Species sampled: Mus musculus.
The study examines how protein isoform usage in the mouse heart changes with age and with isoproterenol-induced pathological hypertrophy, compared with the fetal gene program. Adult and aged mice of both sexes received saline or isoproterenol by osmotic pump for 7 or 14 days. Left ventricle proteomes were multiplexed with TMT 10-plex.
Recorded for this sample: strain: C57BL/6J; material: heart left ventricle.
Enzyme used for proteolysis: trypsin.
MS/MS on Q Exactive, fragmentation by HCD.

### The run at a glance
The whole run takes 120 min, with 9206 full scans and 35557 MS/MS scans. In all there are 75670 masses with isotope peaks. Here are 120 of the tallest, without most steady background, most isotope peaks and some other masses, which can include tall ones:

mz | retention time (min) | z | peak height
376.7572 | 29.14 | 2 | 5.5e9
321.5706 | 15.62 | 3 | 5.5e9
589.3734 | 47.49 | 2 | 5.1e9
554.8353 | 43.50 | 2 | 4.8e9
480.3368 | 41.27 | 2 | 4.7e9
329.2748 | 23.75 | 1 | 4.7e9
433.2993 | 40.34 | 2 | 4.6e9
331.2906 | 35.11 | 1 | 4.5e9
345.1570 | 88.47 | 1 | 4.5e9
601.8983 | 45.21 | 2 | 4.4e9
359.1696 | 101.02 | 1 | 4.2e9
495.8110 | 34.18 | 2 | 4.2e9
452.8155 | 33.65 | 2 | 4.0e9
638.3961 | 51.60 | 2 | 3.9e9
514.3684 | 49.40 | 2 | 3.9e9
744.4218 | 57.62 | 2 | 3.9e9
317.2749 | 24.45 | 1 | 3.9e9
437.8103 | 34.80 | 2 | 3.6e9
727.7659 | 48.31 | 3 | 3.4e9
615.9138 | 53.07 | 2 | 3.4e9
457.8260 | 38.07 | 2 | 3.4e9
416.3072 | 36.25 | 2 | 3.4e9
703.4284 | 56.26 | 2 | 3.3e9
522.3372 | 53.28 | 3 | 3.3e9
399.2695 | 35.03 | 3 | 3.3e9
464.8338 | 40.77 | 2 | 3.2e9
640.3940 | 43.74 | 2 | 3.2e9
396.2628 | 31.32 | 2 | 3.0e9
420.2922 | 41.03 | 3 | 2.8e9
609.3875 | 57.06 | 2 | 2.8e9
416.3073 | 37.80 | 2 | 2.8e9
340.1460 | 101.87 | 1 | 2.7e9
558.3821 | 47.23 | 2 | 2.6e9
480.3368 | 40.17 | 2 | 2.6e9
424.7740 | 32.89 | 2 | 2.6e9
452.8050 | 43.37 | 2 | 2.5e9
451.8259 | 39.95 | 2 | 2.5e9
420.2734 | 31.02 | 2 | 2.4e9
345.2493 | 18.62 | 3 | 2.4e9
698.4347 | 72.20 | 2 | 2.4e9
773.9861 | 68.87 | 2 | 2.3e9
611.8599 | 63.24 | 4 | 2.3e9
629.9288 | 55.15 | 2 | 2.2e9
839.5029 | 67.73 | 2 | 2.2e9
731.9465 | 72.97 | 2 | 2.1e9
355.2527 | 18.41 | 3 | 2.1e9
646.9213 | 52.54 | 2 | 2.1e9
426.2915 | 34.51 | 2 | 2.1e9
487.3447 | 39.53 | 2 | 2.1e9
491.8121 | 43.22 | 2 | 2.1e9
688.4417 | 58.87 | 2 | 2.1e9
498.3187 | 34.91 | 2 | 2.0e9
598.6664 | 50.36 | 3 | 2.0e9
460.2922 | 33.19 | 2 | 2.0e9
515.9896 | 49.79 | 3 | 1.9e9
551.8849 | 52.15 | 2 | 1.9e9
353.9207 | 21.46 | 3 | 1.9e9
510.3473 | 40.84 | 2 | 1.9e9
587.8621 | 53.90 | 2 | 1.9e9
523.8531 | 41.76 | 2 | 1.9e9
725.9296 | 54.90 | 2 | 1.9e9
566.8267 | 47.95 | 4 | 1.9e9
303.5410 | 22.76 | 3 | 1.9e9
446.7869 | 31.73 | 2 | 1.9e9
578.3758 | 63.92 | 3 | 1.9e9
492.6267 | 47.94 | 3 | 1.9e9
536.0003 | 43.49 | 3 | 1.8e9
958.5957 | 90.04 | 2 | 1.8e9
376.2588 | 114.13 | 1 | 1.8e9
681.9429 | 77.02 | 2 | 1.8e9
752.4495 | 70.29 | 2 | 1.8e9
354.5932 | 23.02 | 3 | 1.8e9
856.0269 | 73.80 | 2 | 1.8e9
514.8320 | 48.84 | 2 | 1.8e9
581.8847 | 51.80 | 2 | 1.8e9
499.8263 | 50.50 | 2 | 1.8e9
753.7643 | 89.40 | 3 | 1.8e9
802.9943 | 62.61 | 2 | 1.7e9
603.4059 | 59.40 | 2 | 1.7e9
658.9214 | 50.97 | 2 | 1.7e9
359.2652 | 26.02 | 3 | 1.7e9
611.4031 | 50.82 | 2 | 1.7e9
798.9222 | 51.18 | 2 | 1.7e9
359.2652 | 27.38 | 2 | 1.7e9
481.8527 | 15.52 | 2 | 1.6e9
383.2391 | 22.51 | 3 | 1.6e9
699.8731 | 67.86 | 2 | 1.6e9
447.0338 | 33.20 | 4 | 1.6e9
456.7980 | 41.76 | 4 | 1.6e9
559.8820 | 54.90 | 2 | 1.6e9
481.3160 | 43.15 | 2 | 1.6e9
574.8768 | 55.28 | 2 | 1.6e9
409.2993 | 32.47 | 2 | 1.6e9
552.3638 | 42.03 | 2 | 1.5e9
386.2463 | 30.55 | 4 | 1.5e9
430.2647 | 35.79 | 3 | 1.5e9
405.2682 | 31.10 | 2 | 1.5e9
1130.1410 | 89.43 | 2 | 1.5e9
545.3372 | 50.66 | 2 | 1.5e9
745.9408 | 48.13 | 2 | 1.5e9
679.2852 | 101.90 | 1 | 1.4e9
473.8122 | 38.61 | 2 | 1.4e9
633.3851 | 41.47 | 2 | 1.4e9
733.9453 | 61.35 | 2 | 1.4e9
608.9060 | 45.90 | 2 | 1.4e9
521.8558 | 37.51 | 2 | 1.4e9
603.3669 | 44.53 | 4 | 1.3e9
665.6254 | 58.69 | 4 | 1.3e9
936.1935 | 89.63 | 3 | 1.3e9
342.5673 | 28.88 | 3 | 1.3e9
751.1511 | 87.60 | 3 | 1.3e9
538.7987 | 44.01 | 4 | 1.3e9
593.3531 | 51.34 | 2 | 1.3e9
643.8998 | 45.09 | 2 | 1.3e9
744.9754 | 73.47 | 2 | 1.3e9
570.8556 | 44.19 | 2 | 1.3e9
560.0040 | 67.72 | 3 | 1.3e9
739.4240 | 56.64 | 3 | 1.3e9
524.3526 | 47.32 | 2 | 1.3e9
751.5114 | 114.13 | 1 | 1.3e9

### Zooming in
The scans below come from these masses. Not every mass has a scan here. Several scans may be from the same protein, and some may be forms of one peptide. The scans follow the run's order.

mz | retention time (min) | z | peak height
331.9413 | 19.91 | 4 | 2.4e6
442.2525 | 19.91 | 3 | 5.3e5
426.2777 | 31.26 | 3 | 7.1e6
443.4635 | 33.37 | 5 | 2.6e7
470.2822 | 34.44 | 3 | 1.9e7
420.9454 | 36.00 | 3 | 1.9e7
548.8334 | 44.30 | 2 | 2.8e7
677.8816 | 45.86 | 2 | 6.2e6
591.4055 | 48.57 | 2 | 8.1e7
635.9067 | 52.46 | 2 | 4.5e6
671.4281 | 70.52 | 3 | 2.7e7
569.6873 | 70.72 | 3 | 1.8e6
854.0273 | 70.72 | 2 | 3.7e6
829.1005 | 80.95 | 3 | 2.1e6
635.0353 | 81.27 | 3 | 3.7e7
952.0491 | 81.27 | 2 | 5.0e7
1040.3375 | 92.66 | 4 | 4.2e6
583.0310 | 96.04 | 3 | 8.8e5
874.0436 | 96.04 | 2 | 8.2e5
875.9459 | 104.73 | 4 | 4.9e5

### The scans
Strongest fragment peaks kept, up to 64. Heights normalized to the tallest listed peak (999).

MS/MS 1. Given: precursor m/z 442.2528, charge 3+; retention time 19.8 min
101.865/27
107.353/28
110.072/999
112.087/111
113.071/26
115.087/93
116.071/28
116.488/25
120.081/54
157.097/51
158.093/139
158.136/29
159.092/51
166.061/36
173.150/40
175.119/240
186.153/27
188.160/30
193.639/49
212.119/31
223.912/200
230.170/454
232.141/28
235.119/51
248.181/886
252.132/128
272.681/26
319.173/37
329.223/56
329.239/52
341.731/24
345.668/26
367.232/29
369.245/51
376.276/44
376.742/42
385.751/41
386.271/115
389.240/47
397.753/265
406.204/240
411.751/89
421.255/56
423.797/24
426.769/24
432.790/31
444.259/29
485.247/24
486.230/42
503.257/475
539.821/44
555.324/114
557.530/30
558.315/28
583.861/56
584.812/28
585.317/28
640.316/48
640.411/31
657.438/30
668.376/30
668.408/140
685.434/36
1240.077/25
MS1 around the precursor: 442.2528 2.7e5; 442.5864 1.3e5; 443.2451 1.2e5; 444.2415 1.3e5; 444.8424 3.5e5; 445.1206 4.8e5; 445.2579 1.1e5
Match: (+229.16)-RWIHPSSGR, probability 99%
From: Adenylate kinase 4, mitochondrial (Ak4, Q9WUR9)
Marked peaks:
ion	m/z
y1	175.12
y2	232.14
y3	319.17
y4	406.20
y5	503.26
y5++	252.13
y6	640.32
b1	386.27
b1++	193.64
b3	685.43
b4++	411.75
y1-NH3	158.09
y5-H2O	485.25
y5-NH3	486.23
b2-NH3	555.32
b3-NH3	668.41
a3	657.44
int. HP	235.12
immonium H	110.07
immonium R-NH3	112.09
immonium W	159.09
tag ion	230.17

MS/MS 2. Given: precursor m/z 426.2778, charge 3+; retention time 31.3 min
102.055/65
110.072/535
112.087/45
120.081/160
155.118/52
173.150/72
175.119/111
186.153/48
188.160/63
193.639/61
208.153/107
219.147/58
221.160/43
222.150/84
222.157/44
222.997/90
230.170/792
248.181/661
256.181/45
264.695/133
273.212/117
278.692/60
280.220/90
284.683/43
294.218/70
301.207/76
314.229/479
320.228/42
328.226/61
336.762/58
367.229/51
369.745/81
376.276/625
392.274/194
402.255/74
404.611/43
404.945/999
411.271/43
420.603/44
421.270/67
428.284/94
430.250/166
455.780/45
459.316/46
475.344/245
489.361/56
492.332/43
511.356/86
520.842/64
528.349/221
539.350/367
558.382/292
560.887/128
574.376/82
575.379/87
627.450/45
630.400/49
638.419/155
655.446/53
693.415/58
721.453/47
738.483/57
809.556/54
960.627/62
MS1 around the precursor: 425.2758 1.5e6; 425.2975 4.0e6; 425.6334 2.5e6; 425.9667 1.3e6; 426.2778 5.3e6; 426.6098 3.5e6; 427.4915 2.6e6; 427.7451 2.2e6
Match: (+229.16)-RGLVM(+15.99)VK(+229.16), probability 99%
From: Elongation factor Tu, mitochondrial (Tufm, Q8BFR5)
Marked peaks:
ion	m/z
y1	376.28
y2	475.34
y4	721.45
b1++	193.64
b2++	222.15
b3++	278.69
b4	655.45
b4++	328.23
y3-CH4SO	558.38
b3-NH3	539.35
b4-NH3	638.42
b5-CH4SO	738.48
a4	627.45
precursor-CH4SO+++	404.95
precursor-NH3+++	420.60
immonium R-NH3	112.09
tag ion	230.17

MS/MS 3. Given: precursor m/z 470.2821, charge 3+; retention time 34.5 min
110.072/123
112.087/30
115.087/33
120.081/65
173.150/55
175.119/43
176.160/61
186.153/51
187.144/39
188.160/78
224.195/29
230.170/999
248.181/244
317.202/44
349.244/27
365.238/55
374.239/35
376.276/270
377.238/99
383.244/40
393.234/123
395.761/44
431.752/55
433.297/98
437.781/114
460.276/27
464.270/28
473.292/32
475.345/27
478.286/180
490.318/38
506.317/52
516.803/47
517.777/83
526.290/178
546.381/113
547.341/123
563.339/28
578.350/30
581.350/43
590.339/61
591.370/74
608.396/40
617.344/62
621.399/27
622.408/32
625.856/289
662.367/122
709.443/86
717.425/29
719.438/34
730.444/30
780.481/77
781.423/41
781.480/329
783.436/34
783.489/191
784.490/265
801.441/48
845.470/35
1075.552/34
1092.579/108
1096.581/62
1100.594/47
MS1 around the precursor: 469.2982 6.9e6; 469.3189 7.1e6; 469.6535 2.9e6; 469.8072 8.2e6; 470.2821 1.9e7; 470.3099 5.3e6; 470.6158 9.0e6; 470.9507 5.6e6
Match: (+229.16)-FTLRDGNK(+229.16), probability 99%
From: Elongation factor Tu, mitochondrial (Tufm, Q8BFR5)
Marked peaks:
ion	m/z
y1	376.28
y2	490.32
y3	547.34
y4	662.37
y7++	516.80
b1	377.24
b2	478.29
b3	591.37
b4++	374.24
b5++	431.75
y2-NH3	473.29
y5-NH3	801.44
b2-H2O	460.28
b4-NH3	730.44
b4-H2O++	365.24
b5-NH3	845.47
a1	349.24
immonium R-NH3	112.09
immonium F	120.08
tag ion	230.17

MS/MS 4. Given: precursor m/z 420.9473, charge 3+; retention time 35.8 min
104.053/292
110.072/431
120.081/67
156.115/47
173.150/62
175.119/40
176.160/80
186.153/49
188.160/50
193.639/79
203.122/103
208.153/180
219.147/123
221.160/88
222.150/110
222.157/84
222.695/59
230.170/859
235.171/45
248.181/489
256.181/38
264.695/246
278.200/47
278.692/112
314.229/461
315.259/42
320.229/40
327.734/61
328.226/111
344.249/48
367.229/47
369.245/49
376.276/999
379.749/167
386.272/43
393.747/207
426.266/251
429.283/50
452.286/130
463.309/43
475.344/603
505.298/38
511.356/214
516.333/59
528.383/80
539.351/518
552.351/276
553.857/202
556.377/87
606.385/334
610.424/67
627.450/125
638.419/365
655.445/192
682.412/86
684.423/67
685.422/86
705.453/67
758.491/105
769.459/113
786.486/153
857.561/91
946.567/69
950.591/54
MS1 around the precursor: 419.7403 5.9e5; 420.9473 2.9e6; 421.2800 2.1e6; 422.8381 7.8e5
Relative to scan 2, this peptide measures about 15.99 Da lighter. The peaks in common include that scan's b1++, b2++, b3++, b4, b4++, y1 and y2. Shifted by that mass: scan 2's y4 to 705.45.
Match: (+229.16)-RGLVMVK(+229.16), probability 99%
From: Elongation factor Tu, mitochondrial (Tufm, Q8BFR5)
Marked peaks:
ion	m/z
y1	376.28
y2	475.34
y3	606.39
y4	705.45
b1	386.27
b1++	193.64
b2++	222.15
b3	556.38
b3++	278.69
b4	655.45
b4++	328.23
b5	786.49
b5++	393.75
b2-NH3	426.27
b3-NH3	539.35
b4-NH3	638.42
b5-NH3	769.46
a3	528.38
a4	627.45
a5	758.49
immonium M	104.05
tag ion	230.17

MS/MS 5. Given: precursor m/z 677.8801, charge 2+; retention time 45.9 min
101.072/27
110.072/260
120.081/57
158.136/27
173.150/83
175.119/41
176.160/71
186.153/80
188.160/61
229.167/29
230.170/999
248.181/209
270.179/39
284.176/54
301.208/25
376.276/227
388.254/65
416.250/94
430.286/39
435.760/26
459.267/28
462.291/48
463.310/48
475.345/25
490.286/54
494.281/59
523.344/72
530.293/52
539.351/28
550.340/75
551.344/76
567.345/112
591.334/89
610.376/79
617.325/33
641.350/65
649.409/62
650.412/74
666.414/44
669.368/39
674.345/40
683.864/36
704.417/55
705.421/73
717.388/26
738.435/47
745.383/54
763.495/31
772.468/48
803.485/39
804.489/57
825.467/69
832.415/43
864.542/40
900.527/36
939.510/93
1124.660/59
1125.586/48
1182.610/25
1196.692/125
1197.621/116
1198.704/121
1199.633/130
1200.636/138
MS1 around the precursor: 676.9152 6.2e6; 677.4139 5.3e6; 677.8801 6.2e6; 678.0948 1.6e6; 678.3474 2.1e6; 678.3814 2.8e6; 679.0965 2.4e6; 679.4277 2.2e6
Match: (+229.16)-WNSGASFK(+229.16), probability 99%
From: Ig alpha chain C region (P01878)
Marked peaks:
ion	m/z
y1	376.28
y2	523.34
y3	610.38
y5	738.44
y6	825.47
y7	939.51
b1	416.25
b2	530.29
b3	617.33
b4	674.35
b5	745.38
b6	832.42
a1	388.25
a5	717.39
precursor-NH3++	669.37
immonium F	120.08
tag ion	230.17

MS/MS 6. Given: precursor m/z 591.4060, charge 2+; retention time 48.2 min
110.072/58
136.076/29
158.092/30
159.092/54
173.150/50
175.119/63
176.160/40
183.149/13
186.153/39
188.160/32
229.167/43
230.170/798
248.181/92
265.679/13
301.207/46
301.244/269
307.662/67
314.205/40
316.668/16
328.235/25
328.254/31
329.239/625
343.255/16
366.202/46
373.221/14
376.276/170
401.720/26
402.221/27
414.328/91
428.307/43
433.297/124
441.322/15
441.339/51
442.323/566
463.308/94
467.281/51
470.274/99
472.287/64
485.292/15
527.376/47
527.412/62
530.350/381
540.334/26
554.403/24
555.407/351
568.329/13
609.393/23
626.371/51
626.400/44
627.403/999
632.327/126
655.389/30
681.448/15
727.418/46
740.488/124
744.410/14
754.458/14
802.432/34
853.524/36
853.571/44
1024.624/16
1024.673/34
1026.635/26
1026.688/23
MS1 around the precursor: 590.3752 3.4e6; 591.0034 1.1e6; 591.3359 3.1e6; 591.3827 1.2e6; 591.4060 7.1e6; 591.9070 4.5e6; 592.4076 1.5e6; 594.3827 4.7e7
Match: (+229.16)-VILPPGK(+229.16), probability 99%
From: Elongation factor Tu, mitochondrial (Tufm, Q8BFR5)
Marked peaks:
ion	m/z
y1	376.28
y2	433.30
y3	530.35
y4	627.40
y4++	314.21
y5	740.49
y6	853.57
b1	329.24
b2	442.32
b3	555.41
y4-H2O	609.39
a1	301.24
a2	414.33
a3	527.41
tag ion	230.17

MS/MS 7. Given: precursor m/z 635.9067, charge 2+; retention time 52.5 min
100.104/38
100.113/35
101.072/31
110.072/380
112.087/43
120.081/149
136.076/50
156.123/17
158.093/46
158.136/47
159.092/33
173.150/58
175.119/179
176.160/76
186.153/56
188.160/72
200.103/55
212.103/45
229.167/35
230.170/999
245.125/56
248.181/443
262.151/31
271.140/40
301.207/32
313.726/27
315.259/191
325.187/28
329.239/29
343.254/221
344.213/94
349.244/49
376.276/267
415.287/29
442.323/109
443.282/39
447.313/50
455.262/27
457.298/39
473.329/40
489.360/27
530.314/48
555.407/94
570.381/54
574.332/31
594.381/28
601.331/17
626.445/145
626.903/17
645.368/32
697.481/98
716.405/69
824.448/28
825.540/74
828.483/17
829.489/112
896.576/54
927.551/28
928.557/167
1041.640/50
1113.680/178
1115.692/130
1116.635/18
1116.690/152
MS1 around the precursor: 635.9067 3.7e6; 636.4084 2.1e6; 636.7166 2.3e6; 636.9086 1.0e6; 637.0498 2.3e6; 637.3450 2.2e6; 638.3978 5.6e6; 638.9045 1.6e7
Match: (+229.16)-IVLAAQAISR, probability 50%; alternatively (+229.16)-LVLAAQALSR, probability 50%
From: Telomere length regulation protein TEL2 homolog (Telo2, Q9DC40) (or a close relative)
Marked peaks for the first candidate:
ion	m/z
y1	175.12
y2	262.15
y5	574.33
y6	645.37
y7	716.41
y8	829.49
y9	928.56
b1	343.25
b2	442.32
b3	555.41
b4	626.45
b5	697.48
b6	825.54
b7	896.58
y1-NH3	158.09
y2-NH3	245.13
a1	315.26
precursor-H2O++	626.90
int. AAQ	271.14
immonium Q	101.07
immonium R-NH3	112.09
tag ion	230.17

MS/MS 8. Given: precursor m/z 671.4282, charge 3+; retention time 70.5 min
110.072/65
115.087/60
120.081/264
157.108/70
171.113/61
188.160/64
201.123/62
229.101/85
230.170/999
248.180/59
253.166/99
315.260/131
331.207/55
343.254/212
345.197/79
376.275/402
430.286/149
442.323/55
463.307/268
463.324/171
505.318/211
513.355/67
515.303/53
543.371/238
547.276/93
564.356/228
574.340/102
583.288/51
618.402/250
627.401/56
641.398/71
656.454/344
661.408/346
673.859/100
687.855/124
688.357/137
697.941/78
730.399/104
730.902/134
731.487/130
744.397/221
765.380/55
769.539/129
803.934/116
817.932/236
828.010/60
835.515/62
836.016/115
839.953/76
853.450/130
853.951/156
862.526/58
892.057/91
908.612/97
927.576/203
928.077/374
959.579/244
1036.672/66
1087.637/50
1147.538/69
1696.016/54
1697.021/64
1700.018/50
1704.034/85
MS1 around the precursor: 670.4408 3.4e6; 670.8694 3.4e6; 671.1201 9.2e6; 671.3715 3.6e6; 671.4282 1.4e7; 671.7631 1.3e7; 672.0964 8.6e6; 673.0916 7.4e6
Match: (+229.16)-LSLILRQPMILEK(+229.16), probability 99%
From: Elongation factor Tu, mitochondrial (Tufm, Q8BFR5)
Marked peaks:
ion	m/z
y1	376.28
y2	505.32
y2++	253.17
y3	618.40
y4	731.49
y5	862.53
y6	959.58
y7	1087.64
y12++	835.52
b1	343.25
b2	430.29
b3	543.37
b4	656.45
b5	769.54
b6++	463.32
b9++	641.40
b10++	697.94
b6-NH3	908.61
b7-NH3	1036.67
a1	315.26
tag ion	230.17
y12++ isotope	836.02

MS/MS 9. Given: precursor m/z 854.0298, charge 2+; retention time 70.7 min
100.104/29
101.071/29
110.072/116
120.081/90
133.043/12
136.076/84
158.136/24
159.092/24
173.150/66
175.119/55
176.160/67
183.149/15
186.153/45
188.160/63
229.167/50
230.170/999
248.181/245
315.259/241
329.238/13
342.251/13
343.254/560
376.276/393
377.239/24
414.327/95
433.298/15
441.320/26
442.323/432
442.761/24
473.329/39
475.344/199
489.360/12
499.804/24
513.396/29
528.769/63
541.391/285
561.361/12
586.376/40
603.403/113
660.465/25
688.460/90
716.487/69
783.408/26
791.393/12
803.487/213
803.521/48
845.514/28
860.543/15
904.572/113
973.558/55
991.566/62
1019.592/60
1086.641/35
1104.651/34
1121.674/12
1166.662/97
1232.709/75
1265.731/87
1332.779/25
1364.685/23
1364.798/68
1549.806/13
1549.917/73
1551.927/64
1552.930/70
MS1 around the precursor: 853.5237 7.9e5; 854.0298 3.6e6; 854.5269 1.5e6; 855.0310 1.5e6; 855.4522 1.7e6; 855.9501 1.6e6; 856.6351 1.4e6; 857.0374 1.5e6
Match: (+229.16)-LVVFDTSLQVK(+229.16), probability 99%
From: 5'-AMP-activated protein kinase subunit gamma-1 (Prkag1, O54950)
Marked peaks:
ion	m/z
y1	376.28
y2	475.34
y3	603.40
y4	716.49
y5	803.52
y6	904.57
y7	1019.59
y8	1166.66
y9	1265.73
y10	1364.80
b1	343.25
b2	442.32
b3	541.39
b4	688.46
b5	803.49
b7	991.57
b8	1104.65
b9	1232.71
y3-NH3	586.38
b7-H2O	973.56
b8-H2O	1086.64
a1	315.26
a2	414.33
a3	513.40
a4	660.47
precursor-NH3++	845.51
immonium Q	101.07
immonium F	120.08
tag ion	230.17

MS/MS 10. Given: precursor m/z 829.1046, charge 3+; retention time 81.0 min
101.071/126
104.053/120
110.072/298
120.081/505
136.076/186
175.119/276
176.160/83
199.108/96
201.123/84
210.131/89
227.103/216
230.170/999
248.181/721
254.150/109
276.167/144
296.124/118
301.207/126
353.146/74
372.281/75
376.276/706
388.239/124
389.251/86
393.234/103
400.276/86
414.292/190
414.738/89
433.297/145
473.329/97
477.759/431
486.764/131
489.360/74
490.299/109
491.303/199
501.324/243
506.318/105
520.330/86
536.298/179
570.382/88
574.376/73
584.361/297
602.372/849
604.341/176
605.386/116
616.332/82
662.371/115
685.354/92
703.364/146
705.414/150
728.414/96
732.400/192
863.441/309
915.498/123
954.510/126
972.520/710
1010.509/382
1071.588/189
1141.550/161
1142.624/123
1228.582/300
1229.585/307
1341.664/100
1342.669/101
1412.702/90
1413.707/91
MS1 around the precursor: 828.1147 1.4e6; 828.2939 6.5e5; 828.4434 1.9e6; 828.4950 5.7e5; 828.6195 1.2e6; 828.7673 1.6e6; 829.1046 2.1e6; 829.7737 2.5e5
Match: (+229.16)-ALSTPESGVALSMFMQNTLTR as its M+2 isotope, probability 99%
From: Ethylmalonyl-CoA decarboxylase (Echdc1, Q9D9V3)
Marked peaks:
ion	m/z
y1	175.12
y2	276.17
y3	389.25
y4	490.30
y5	604.34
y6	732.40
y7	863.44
y8	1010.51
y9	1141.55
y10	1228.58
y11	1341.66
y12	1412.70
b1	301.21
b2	414.29
b3	501.32
b4	602.37
b7	915.50
b8	972.52
b9	1071.59
b10	1142.62
b4-H2O	584.36
b8-H2O	954.51
a3	473.33
a4	574.38
int. TP	199.11
int. LS	201.12
int. PE	227.10
immonium Q	101.07
immonium M	104.05
immonium F	120.08
tag ion	230.17
y10 isotope	1229.59
y11 isotope	1342.67
y12 isotope	1413.71

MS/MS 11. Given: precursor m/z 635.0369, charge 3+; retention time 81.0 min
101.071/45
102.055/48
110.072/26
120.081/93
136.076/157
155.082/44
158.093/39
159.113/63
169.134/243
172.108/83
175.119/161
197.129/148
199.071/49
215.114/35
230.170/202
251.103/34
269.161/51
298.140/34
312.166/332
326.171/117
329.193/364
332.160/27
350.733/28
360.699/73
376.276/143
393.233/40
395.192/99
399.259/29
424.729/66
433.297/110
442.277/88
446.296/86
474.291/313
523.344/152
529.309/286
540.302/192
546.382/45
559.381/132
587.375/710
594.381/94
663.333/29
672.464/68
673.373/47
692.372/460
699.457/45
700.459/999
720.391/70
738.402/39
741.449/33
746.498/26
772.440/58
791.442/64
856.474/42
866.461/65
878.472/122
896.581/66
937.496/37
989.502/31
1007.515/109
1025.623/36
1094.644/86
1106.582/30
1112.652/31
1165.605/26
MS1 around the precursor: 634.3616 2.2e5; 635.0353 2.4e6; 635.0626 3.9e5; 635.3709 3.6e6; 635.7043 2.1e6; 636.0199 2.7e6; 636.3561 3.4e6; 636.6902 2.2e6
Match: (+229.16)-PFLLPVESVYSIPGR, probability 99%
From: Elongation factor Tu, mitochondrial (Tufm, Q8BFR5)
Marked peaks:
ion	m/z
y1	175.12
y3	329.19
y4	442.28
y5	529.31
y6	692.37
y7	791.44
y8	878.47
y9	1007.52
y10	1106.58
b2	474.29
b3	587.38
b4	700.46
b6	896.58
b7	1025.62
b8	1112.65
y1-NH3	158.09
y2-NH3	215.11
y3-NH3	312.17
y9-H2O	989.50
b8-H2O	1094.64
a2	446.30
a3	559.38
a4	672.46
int. PG	155.08
int. PV-CO	169.13
int. PV	197.13
int. YS	251.10
int. PVE	326.17
immonium E	102.06
immonium F	120.08
immonium Y	136.08
tag ion	230.17

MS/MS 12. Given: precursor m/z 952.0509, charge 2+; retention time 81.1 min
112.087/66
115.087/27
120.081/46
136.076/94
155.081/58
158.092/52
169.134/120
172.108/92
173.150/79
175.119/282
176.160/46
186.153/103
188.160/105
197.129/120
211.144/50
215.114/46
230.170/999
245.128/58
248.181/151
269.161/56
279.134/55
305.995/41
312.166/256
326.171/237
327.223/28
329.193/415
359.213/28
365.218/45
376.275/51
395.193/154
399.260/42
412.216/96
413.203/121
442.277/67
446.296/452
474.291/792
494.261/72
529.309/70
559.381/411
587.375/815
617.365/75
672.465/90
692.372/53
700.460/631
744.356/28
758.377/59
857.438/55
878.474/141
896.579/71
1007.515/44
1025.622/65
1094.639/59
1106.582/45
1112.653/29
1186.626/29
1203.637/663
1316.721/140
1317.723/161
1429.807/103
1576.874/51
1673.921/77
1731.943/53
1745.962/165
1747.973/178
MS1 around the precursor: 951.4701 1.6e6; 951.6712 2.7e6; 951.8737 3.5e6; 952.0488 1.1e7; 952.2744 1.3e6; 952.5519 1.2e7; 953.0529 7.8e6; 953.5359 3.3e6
Same neutral mass as scan 11, at another charge and at about the same time. Recurring here: scan 11's y1, y3, y4, y5, y6, y8, y9 and y10.
Match: (+229.16)-PFLLPVESVYSIPGR, probability 99%
From: Elongation factor Tu, mitochondrial (Tufm, Q8BFR5)
Marked peaks:
ion	m/z
y1	175.12
y3	329.19
y4	442.28
y5	529.31
y6	692.37
y8	878.47
y9	1007.52
y10	1106.58
y11	1203.64
y12	1316.72
y13	1429.81
y14	1576.87
b1	327.22
b2	474.29
b3	587.38
b4	700.46
b6	896.58
b7	1025.62
b8	1112.65
y1-NH3	158.09
y2-NH3	215.11
y3-NH3	312.17
b8-H2O	1094.64
a2	446.30
a3	559.38
a4	672.47
int. PG	155.08
int. PV-CO	169.13
int. PV	197.13
int. LP	211.14
int. PVE	326.17
int. PVES	413.20
immonium R-NH3	112.09
immonium F	120.08
immonium Y	136.08
tag ion	230.17
y12 isotope	1317.72

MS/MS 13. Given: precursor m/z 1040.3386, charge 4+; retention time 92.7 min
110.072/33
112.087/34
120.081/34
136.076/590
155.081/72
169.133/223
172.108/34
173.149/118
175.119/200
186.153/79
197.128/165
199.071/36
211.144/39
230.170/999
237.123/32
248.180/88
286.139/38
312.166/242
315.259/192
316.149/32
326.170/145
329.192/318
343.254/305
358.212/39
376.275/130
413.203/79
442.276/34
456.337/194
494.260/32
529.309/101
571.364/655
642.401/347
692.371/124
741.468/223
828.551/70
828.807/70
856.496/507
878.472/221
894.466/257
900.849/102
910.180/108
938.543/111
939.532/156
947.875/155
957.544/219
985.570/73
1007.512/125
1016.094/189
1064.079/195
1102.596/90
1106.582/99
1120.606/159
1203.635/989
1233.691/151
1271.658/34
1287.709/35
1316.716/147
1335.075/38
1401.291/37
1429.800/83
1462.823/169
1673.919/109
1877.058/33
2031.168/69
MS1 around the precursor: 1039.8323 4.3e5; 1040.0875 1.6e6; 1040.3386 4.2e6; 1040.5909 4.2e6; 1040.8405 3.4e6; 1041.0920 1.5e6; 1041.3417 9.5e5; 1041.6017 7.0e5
Match: (+229.16)-LLDAVDTYIPVPTRDLDK(+229.16)PFLLPVESVYSIPGR as its M+1 isotope, probability 99%
From: Elongation factor Tu, mitochondrial (Tufm, Q8BFR5)
Marked peaks:
ion	m/z
y1	175.12
y3	329.19
y4	442.28
y5	529.31
y6	692.37
y8	878.47
y9	1007.51
y10	1106.58
y11	1203.64
y12	1316.72
y15	1673.92
y16	2031.17
y16++	1016.09
y24++	1462.82
b1	343.25
b2	456.34
b3	571.36
b4	642.40
b5	741.47
b6	856.50
b7	957.54
b8	1120.61
b9	1233.69
b11	1429.80
b17++	1064.08
b18+++	828.81
b20+++	910.18
b21+++	947.88
b22+++	985.57
y3-NH3	312.17
b7-H2O	939.53
b8-H2O	1102.60
a1	315.26
int. PG	155.08
int. PV-CO	169.13
int. PV	197.13
int. IP	211.14
int. DAV	286.14
int. VDT	316.15
int. PVE	326.17
int. PFL	358.21
int. PVES	413.20
immonium R-NH3	112.09
immonium F	120.08
immonium Y	136.08
tag ion	230.17

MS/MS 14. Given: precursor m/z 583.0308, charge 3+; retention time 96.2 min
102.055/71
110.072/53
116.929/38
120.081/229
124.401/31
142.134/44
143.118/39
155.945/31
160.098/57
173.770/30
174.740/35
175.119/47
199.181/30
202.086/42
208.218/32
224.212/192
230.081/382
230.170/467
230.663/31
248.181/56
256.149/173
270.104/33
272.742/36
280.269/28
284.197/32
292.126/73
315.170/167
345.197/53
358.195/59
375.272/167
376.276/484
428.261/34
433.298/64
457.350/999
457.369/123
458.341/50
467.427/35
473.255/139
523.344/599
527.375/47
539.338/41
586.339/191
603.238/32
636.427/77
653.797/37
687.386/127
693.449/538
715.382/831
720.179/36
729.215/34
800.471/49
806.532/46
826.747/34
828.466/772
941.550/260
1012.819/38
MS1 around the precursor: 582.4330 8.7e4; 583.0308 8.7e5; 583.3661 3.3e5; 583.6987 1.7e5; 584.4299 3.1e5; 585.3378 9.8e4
Match: (+229.16)-DQLELLLGLFK(+229.16), probability 99%
From: Protein-lysine N-trimethyltransferase SMYD5 (Smyd5, Q3TYX3)
Marked peaks:
ion	m/z
y1	376.28
y2	523.34
y3	636.43
y4	693.45
y5	806.53
b1	345.20
b2	473.26
b3	586.34
b4	715.38
b5	828.47
b6	941.55
a4	687.39
a5	800.47
int. LLG	284.20
immonium E	102.06
immonium F	120.08
tag ion	230.17

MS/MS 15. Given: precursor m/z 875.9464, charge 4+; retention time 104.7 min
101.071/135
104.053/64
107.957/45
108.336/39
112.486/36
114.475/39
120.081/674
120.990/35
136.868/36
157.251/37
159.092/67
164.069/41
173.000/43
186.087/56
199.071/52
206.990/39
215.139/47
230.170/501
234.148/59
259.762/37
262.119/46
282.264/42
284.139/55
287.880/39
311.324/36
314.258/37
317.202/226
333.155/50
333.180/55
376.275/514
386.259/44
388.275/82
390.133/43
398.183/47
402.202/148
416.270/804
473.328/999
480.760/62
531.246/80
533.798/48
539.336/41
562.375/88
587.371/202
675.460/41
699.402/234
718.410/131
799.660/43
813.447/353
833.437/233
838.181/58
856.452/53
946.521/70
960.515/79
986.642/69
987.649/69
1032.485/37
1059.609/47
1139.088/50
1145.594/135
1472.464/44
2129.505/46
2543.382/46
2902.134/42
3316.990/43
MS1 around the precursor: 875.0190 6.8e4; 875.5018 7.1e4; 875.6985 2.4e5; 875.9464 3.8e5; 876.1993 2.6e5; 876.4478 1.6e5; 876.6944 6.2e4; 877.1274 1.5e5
Match: (+229.16)-SVPWNFGQFEDGILDTC(+57.02)LMLLDMNPK(+229.16) as its M+2 isotope, probability 99%
From: Protein-glutamine gamma-glutamyltransferase 2 (Tgm2, P21981)
Marked peaks:
ion	m/z
y1	376.28
y2	473.33
y3	587.37
y4	718.41
y5	833.44
y6	946.52
y7	1059.61
b1	317.20
b2	416.27
b4	699.40
b5	813.45
b6	960.52
b8	1145.59
a2	388.28
int. GQ	186.09
int. NF	262.12
int. PW	284.14
int. FGQ	333.16
int. PWN	398.18
immonium Q	101.07
immonium M	104.05
immonium F	120.08
immonium W	159.09
tag ion	230.17

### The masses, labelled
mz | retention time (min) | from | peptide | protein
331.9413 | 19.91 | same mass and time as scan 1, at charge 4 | (+229.16)-RWIHPSSGR | Ak4
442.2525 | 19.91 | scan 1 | (+229.16)-RWIHPSSGR | Ak4
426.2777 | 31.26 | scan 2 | (+229.16)-RGLVM(+15.99)VK(+229.16) | Tufm
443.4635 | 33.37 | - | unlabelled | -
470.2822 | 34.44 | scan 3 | (+229.16)-FTLRDGNK(+229.16) | Tufm
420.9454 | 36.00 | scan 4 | (+229.16)-RGLVMVK(+229.16) | Tufm
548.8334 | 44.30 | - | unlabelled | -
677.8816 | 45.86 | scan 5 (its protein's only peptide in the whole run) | (+229.16)-WNSGASFK(+229.16) | Ig alpha chain C region (P01878) (rests on one peptide)
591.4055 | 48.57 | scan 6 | (+229.16)-VILPPGK(+229.16) | Tufm
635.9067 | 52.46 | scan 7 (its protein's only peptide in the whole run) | (+229.16)-IVLAAQAISR (I or L uncertain) | Telo2 (or a close relative) (rests on one peptide)
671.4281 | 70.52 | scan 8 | (+229.16)-LSLILRQPMILEK(+229.16) | Tufm
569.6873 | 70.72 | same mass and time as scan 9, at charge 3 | (+229.16)-LVVFDTSLQVK(+229.16) | Prkag1
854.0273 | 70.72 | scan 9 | (+229.16)-LVVFDTSLQVK(+229.16) | Prkag1
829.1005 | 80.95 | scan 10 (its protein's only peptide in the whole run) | (+229.16)-ALSTPESGVALSMFMQNTLTR as its M+2 isotope | Echdc1 (rests on one peptide)
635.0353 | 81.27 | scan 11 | (+229.16)-PFLLPVESVYSIPGR | Tufm
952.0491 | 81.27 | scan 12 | (+229.16)-PFLLPVESVYSIPGR | Tufm
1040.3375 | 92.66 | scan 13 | (+229.16)-LLDAVDTYIPVPTRDLDK(+229.16)PFLLPVESVYSIPGR as its M+1 isotope | Tufm
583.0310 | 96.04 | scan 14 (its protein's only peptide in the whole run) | (+229.16)-DQLELLLGLFK(+229.16) | Smyd5 (rests on one peptide)
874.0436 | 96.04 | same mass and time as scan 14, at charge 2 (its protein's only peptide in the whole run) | (+229.16)-DQLELLLGLFK(+229.16) | Smyd5 (rests on one peptide)
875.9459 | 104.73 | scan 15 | (+229.16)-SVPWNFGQFEDGILDTC(+57.02)LMLLDMNPK(+229.16) as its M+2 isotope | Tgm2

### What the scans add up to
- Scans 2, 3, 4, 6, 8, 11, 12 and 13: 6 peptides of Elongation factor Tu, mitochondrial (Tufm, Q8BFR5). These scans cover residues 239-271, 336-342, 389-395, 406-418 and 422-429 of its 452 residues.